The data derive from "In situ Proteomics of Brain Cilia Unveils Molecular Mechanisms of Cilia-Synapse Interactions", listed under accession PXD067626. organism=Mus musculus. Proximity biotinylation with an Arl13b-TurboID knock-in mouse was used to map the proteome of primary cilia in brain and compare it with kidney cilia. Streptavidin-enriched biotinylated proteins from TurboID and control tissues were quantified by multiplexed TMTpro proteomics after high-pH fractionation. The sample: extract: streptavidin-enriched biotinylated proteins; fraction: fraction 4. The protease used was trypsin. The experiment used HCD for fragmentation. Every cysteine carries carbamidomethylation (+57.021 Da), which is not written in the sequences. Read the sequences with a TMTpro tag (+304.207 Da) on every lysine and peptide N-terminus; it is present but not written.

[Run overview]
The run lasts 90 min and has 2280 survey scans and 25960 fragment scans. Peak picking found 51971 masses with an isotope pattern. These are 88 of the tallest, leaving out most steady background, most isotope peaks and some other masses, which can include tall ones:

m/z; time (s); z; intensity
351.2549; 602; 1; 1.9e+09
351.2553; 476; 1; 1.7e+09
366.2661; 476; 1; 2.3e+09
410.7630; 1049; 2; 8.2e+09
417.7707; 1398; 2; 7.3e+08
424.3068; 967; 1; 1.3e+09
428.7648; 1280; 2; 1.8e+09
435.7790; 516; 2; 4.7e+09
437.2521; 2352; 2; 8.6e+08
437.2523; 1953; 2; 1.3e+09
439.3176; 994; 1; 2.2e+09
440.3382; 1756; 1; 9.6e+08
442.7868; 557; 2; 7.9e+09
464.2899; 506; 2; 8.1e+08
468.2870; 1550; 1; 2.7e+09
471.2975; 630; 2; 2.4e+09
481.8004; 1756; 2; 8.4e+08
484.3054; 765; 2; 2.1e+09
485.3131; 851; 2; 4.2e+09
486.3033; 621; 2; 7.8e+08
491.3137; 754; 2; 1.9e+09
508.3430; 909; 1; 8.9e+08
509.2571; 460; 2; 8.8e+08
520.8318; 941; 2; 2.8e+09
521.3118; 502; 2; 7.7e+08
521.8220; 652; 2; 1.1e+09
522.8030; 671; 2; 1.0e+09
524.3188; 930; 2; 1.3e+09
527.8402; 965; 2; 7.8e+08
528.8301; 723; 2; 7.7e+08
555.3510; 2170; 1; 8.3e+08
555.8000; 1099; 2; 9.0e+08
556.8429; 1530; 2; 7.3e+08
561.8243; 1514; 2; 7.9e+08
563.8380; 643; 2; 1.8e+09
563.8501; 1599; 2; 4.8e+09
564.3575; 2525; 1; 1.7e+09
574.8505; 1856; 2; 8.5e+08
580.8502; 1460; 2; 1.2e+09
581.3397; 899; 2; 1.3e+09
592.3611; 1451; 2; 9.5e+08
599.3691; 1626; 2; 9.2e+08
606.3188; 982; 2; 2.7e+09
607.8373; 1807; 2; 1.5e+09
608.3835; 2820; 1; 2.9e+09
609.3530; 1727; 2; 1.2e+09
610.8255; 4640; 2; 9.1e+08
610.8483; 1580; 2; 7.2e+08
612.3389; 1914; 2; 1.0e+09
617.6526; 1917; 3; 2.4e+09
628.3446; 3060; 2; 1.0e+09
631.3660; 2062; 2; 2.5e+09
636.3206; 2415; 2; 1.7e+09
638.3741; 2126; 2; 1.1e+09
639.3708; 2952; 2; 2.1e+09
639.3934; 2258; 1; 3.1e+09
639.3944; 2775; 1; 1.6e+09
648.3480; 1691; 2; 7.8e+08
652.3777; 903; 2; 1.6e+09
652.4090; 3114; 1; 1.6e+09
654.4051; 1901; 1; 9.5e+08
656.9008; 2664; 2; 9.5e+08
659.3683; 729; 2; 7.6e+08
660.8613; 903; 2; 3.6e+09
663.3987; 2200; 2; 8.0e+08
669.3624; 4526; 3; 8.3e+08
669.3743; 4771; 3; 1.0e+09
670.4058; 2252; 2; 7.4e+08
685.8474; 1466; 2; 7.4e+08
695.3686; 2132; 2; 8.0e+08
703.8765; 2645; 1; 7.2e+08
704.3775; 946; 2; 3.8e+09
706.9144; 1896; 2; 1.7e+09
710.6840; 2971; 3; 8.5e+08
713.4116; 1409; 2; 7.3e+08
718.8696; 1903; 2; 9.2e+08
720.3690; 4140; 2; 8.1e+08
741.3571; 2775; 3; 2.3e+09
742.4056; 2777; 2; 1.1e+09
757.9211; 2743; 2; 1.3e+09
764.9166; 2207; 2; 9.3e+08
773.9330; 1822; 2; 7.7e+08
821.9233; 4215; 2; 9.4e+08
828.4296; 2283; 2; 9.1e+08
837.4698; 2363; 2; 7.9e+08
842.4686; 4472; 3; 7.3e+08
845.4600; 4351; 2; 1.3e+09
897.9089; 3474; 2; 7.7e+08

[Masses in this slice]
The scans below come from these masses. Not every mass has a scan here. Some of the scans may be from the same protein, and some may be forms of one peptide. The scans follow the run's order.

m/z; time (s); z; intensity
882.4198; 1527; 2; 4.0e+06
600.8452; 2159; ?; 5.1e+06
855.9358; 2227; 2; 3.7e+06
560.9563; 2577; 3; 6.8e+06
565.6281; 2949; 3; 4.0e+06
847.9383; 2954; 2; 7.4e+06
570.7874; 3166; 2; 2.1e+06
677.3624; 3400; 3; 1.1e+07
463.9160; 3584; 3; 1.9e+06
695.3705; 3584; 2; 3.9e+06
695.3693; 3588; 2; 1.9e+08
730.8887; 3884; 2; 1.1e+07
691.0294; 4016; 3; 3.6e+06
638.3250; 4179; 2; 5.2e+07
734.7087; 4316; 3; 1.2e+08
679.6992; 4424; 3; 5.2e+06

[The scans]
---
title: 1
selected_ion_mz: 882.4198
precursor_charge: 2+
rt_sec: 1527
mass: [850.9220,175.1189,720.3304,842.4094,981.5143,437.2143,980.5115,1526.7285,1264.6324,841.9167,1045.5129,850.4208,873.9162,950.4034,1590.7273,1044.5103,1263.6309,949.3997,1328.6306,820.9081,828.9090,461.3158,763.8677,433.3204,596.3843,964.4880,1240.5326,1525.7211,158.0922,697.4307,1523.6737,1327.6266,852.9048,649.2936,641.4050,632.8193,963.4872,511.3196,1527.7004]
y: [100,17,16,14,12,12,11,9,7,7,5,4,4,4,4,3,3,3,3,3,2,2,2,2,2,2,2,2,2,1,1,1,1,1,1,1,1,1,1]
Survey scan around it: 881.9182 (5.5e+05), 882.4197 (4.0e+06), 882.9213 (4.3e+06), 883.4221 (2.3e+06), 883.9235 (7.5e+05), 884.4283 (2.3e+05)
Best match: RYTM[+15.9949]GDAPDFDR
Conf.: very likely
Lower-ranked matches: none found
Protein: Glutathione S-transferase Mu 1 (Gstm1, P10649)
Fragment assignments:
158.0922  y1-NH3
175.1189  y1
433.3204  a1
437.2143  y3
461.3158  b1
596.3843  a2
649.2936  y5
697.4307  a3
720.3304  y6
850.4208  parent-CH4SO^2
980.5115  b6-CH4SO
981.5143  b6-CH4SO iso1
1044.5103  b6
1263.6309  b9-CH4SO
1327.6266  b9
1525.7211  b11-CH4SO

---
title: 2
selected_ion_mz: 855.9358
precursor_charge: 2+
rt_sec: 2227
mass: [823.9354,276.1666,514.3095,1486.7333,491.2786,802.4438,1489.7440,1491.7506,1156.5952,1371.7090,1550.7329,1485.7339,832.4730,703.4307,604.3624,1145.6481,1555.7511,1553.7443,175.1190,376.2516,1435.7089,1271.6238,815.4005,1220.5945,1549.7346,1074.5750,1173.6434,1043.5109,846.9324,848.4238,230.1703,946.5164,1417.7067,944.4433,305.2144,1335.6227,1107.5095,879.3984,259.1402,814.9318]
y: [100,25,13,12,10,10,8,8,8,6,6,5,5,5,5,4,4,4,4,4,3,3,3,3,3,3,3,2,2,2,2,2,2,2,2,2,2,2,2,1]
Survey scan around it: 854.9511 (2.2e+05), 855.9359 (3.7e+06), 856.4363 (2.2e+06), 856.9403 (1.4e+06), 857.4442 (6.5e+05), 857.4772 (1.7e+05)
Best match: ADIVENQVM[+15.9949]DTR
Conf.: near certain
Lower-ranked matches: none found
Protein: Glutathione S-transferase Mu 1 (Gstm1, P10649)
Fragment assignments:
175.1190  y1
259.1402  y2-NH3
276.1666  y2
305.2144  tag ion
376.2516  b1
491.2786  b2
604.3624  b3
703.4307  b4
815.4005  y7-CH4SO
823.9354  parent-CH4SO^2
832.4730  b5
846.9324  parent-H2O^2
879.3984  y7
944.4433  y8-CH4SO
946.5164  b6
1043.5109  y9-CH4SO
1074.5750  b7
1107.5095  y9
1145.6481  a8
1156.5952  y10-CH4SO
1173.6434  b8
1220.5945  y10
1271.6238  y11-CH4SO
1335.6227  y11
1371.7090  b10-CH4SO
1417.7067  b10-H2O
1435.7089  b10

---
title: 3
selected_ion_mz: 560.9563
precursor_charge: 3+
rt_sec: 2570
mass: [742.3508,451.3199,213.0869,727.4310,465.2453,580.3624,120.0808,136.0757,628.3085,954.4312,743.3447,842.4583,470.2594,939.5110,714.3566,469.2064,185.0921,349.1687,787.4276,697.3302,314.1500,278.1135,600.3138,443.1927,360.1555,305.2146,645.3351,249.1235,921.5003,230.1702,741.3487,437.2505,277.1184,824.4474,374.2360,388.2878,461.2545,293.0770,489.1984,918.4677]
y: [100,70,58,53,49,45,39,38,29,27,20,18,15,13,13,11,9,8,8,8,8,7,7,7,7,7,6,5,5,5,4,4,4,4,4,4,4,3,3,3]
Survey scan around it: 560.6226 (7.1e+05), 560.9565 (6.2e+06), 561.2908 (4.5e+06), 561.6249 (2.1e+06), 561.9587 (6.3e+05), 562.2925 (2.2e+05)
Best match: CYNPDFEK
Conf.: near certain
Lower-ranked matches: none found
Protein: Glutathione S-transferase Mu 1 (Gstm1, P10649)
Fragment assignments:
120.0808  imm. F
136.0757  imm. Y
185.0921  PD-CO internal
213.0869  PD internal
249.1235  FE-CO internal
277.1184  FE internal
278.1135  YN internal
305.2146  tag ion
360.1555  PDF internal
437.2505  a1
451.3199  y1
461.2545  y5-H2O^2
465.2453  b1
470.2594  y5^2
489.1984  PDFE internal
580.3624  y2
600.3138  a2
628.3085  b2
714.3566  a3
727.4310  y3
742.3508  b3
824.4474  y4-H2O
842.4583  y4
921.5003  y5-H2O
939.5110  y5
954.4312  b5

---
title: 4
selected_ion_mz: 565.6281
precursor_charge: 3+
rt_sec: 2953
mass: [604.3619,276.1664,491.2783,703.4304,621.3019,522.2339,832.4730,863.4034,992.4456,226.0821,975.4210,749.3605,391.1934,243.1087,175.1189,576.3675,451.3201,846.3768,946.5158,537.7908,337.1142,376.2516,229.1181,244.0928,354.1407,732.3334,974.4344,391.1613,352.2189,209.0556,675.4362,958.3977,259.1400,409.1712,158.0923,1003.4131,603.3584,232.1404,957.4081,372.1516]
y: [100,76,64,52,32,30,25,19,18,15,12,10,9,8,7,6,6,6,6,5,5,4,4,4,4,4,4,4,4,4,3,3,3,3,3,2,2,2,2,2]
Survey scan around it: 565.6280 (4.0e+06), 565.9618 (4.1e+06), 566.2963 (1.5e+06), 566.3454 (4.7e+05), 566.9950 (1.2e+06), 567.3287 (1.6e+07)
Compared with scan 2, the neutral mass is about 15.99 Da lighter. Recurring here: scan 2's b1, b2, b3, b4, b5, b6, y1 and y2. Moved by the same mass: that scan's y7 to 863.4034.
Best match: ADIVENQVMDTR
Conf.: near certain
Lower-ranked matches: none found
Protein: Glutathione S-transferase Mu 1 (Gstm1, P10649)
Fragment assignments:
158.0923  y1-NH3
175.1189  y1
226.0821  EN-H2O internal
229.1181  DI internal
243.1087  NQ internal
244.0928  EN internal
259.1400  y2-NH3
276.1664  y2
354.1407  ENQ-H2O internal
372.1516  ENQ internal
376.2516  b1
391.1934  y3
491.2783  b2
522.2339  y4
576.3675  a3
604.3619  b3
621.3019  y5
675.4362  a4
703.4304  b4
732.3334  y6-NH3
749.3605  y6
832.4730  b5
846.3768  y7-NH3
863.4034  y7
946.5158  b6
974.4344  y8-H2O
975.4210  y8-NH3
992.4456  y8

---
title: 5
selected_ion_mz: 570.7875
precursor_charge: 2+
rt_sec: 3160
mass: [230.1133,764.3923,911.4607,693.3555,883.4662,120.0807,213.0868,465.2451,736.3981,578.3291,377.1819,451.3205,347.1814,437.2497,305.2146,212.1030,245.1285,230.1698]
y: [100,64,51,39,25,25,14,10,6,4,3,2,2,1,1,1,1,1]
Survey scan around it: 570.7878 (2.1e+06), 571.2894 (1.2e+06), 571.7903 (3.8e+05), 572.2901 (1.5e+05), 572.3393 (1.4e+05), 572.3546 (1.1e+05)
Best match: CLDAFPN
Conf.: near certain
Lower-ranked matches: none found
Protein: Glutathione S-transferase Mu 1 (Gstm1, P10649) (or a close relative)
Fragment assignments:
120.0807  imm. F
212.1030  y2-H2O
213.0868  y2-NH3
230.1133  y2
245.1285  FP internal
305.2146  tag ion
377.1819  y3
437.2497  a1
465.2451  b1
578.3291  b2
693.3555  b3
736.3981  a4
764.3923  b4
883.4662  a5
911.4607  b5

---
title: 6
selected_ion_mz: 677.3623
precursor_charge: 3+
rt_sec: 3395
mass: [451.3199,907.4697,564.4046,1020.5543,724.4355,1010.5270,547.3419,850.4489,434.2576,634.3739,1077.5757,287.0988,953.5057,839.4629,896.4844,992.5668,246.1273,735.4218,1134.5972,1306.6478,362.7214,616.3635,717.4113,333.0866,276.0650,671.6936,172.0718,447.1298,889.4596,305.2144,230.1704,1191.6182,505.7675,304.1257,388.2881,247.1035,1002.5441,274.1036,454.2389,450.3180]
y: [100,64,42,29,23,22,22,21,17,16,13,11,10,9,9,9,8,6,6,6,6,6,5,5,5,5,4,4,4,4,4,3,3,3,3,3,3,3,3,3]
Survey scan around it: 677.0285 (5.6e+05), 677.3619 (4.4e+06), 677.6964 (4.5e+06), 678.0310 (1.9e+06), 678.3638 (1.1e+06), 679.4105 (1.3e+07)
Best match: EISTDGLGGGDCLK
Conf.: near certain
Lower-ranked matches: none found
Protein: 1-acyl-sn-glycerol-3-phosphate acyltransferase alpha (Agpat1, O35083)
Fragment assignments:
172.0718  GGG internal
274.1036  TDG internal
276.0650  DC internal
287.0988  GGGD internal
305.2144  tag ion
333.0866  GDC internal
362.7214  y3^2
434.2576  b1
451.3199  y1
505.7675  y7^2
547.3419  b2
564.4046  y2
616.3635  b3-H2O
634.3739  b3
671.6936  parent-NH3^3
717.4113  b4-H2O
724.4355  y3
735.4218  b4
839.4629  y4
850.4489  b5
889.4596  b6-H2O
896.4844  y5
907.4697  b6
953.5057  y6
1002.5441  b7-H2O
1010.5270  y7
1020.5543  b7
1077.5757  b8
1134.5972  b9
1191.6182  b10
1306.6478  b11

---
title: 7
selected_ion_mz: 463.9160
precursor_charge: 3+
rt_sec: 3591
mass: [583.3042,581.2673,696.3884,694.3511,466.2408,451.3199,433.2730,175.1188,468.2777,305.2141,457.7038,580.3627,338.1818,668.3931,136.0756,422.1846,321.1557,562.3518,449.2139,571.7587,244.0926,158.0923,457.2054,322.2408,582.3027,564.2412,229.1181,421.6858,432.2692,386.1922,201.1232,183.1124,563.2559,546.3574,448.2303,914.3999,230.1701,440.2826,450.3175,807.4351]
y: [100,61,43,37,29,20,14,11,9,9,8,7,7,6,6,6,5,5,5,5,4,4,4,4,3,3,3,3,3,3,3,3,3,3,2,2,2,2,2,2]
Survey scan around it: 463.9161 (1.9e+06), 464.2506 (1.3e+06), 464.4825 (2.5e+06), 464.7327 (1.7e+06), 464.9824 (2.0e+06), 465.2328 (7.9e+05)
Best match: YDILDQYR
Conf.: near certain
Lower-ranked matches: none found
Protein: Glutathione S-transferase Mu 1 (Gstm1, P10649) (or a close relative)
Fragment assignments:
136.0756  imm. Y
158.0923  y1-NH3
175.1188  y1
201.1232  DI-CO internal
229.1181  DI internal
244.0926  DQ internal
305.2141  tag ion
321.1557  y2-NH3
338.1818  y2
440.2826  a1
448.2303  y3-H2O
449.2139  y3-NH3
466.2408  y3
468.2777  b1
563.2559  y4-H2O
564.2412  y4-NH3
581.2673  y4
583.3042  b2
668.3931  a3
694.3511  y5
696.3884  b3
807.4351  y6

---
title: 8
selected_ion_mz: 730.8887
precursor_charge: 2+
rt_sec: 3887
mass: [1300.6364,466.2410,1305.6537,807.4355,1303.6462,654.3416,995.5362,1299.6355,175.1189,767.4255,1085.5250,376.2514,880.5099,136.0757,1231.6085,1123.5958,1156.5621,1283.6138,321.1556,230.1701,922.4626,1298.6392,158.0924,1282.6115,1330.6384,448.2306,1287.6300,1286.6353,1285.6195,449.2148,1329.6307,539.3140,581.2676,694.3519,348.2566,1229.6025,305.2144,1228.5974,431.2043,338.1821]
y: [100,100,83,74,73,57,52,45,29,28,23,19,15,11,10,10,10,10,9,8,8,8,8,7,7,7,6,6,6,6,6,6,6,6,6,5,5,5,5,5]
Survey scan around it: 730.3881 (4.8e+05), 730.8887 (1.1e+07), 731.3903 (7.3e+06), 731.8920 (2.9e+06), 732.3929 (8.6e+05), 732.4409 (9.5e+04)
Compared with scan 7, this peptide measures about 71.04 Da heavier. The peaks in common include that scan's y1, y2, y3, y4, y5 and y6. Shifted by that mass: scan 7's b1 to 539.3140 (b2 here), b2 to 654.3416 (b3 here), b3 to 767.4255 (b4 here).
Best match: AYDILDQYR
Conf.: near certain
Lower-ranked matches: none found
Protein: Glutathione S-transferase Mu 1 (Gstm1, P10649) (or a close relative)
Fragment assignments:
136.0757  imm. Y
158.0924  y1-NH3
175.1189  y1
305.2144  tag ion
321.1556  y2-NH3
338.1821  y2
348.2566  a1
376.2514  b1
448.2306  y3-H2O
449.2148  y3-NH3
466.2410  y3
539.3140  b2
581.2676  y4
654.3416  b3
694.3519  y5
767.4255  b4
807.4355  y6
880.5099  b5
922.4626  y7
995.5362  b6
1085.5250  y8
1123.5958  b7

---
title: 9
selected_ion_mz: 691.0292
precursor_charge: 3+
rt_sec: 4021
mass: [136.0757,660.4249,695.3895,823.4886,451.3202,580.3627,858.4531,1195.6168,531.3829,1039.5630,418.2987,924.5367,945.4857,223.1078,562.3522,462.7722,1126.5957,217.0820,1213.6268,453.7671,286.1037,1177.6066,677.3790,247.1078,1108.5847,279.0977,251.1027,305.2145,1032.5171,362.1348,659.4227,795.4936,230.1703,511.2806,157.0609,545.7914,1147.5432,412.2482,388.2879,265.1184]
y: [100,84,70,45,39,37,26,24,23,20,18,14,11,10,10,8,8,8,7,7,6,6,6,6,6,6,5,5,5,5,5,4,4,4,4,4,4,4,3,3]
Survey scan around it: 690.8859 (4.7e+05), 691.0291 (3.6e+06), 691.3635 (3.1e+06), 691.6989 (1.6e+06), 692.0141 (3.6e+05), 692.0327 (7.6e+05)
Best match: LLEYTDSSYDEK
Conf.: near certain
Lower-ranked matches: none found
Protein: Glutathione S-transferase Mu 1 (Gstm1, P10649)
Fragment assignments:
136.0757  imm. Y
217.0820  TD internal
223.1078  SY-CO internal
247.1078  YT-H2O internal
251.1027  SY internal
265.1184  YT internal
279.0977  YD internal
305.2145  tag ion
418.2987  b1
451.3202  y1
531.3829  b2
562.3522  y2-H2O
580.3627  y2
660.4249  b3
677.3790  y3-H2O
695.3895  y3
795.4936  a4
823.4886  b4
858.4531  y4
924.5367  b5
945.4857  y5
1032.5171  y6
1039.5630  b6
1108.5847  b7-H2O
1126.5957  b7
1147.5432  y7
1195.6168  b8-H2O
1213.6268  b8

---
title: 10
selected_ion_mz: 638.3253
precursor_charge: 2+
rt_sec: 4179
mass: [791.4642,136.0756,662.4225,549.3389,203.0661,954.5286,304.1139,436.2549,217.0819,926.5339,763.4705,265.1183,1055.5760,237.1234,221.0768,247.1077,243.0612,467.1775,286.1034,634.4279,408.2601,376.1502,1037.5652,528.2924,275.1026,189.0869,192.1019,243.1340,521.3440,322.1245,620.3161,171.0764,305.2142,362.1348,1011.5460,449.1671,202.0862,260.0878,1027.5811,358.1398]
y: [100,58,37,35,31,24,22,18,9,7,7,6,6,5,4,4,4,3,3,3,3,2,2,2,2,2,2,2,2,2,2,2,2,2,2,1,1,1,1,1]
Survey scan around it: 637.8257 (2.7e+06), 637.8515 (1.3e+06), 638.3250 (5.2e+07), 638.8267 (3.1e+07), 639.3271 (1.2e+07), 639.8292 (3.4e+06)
Best match: MLLEYTDS
Conf.: near certain
Lower-ranked matches: none found
Protein: Glutathione S-transferase Mu 1 (Gstm1, P10649)
Fragment assignments:
136.0756  imm. Y
189.0869  TD-CO internal
203.0661  y2-H2O
217.0819  TD internal
221.0768  y2
237.1234  YT-CO internal
243.1340  LE internal
247.1077  YT-H2O internal
265.1183  YT internal
304.1139  y3-H2O
305.2142  tag ion
322.1245  y3
408.2601  a1
436.2549  b1
467.1775  y4-H2O
521.3440  a2
549.3389  b2
634.4279  a3
662.4225  b3
763.4705  a4
791.4642  b4
926.5339  a5
954.5286  b5
1027.5811  a6
1037.5652  b6-H2O
1055.5760  b6

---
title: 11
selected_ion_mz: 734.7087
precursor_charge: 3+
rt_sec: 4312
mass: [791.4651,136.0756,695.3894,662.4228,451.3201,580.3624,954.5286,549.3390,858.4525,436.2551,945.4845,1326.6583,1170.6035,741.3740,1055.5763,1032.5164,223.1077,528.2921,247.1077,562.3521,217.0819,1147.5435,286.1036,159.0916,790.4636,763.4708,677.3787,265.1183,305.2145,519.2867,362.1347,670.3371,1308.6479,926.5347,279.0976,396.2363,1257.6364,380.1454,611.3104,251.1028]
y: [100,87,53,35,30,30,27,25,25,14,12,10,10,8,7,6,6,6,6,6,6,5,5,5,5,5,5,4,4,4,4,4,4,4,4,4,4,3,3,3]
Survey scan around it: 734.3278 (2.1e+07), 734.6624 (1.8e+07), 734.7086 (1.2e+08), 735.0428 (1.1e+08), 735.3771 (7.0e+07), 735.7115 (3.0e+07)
Against scan 9, this peptide measures about 131.04 Da heavier. Recurring here: scan 9's y1, y2, y3, y4, y5, y6 and y7. Moved by the same mass: scan 9's b1 to 549.3390 (b2 here), b2 to 662.4228 (b3 here), b3 to 791.4651 (b4 here), b4 to 954.5286 (b5 here), b5 to 1055.5763 (b6 here).
Best match: MLLEYTDSSYDEK
Conf.: near certain
Lower-ranked matches: none found
Protein: Glutathione S-transferase Mu 1 (Gstm1, P10649)
Fragment assignments:
136.0756  imm. Y
217.0819  TD internal
223.1077  SY-CO internal
247.1077  YT-H2O internal
251.1028  SY internal
265.1183  YT internal
279.0976  YD internal
305.2145  tag ion
362.1347  YTD-H2O internal
380.1454  YTD internal
436.2551  b1
451.3201  y1
549.3390  b2
562.3521  y2-H2O
580.3624  y2
662.4228  b3
677.3787  y3-H2O
695.3894  y3
763.4708  a4
791.4651  b4
858.4525  y4
926.5347  a5
945.4845  y5
954.5286  b5
1032.5164  y6
1055.5763  b6
1147.5435  y7
1170.6035  b7
1257.6364  b8
1326.6583  b9-H2O

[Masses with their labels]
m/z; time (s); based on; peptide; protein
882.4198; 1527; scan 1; RYTM[+15.9949]GDAPDFDR; Gstm1
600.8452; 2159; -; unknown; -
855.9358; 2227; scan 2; ADIVENQVM[+15.9949]DTR; Gstm1
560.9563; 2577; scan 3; CYNPDFEK; Gstm1
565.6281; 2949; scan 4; ADIVENQVMDTR; Gstm1
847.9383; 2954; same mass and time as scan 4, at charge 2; ADIVENQVMDTR; Gstm1
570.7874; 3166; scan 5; CLDAFPN; Gstm1 (or a close relative)
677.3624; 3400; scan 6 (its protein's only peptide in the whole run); EISTDGLGGGDCLK; Agpat1 (rests on one peptide)
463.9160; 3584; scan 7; YDILDQYR; Gstm1 (or a close relative)
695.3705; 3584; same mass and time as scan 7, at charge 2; YDILDQYR; Gstm1 (or a close relative)
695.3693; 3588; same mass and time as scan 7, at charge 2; YDILDQYR; Gstm1 (or a close relative)
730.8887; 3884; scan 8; AYDILDQYR; Gstm1 (or a close relative)
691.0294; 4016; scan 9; LLEYTDSSYDEK; Gstm1
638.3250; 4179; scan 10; MLLEYTDS; Gstm1
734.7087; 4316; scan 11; MLLEYTDSSYDEK; Gstm1
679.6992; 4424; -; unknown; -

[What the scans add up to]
- Scans 1, 2, 3, 4, 5, 7, 8, 9, 10 and 11: 9 peptides of Glutathione S-transferase Mu 1 (Gstm1, P10649). These scans cover residues 19-43, 97-108, 115-122, 160-168 and 174-180 of its 218 residues. 3 of the peptides could also come from a close relative.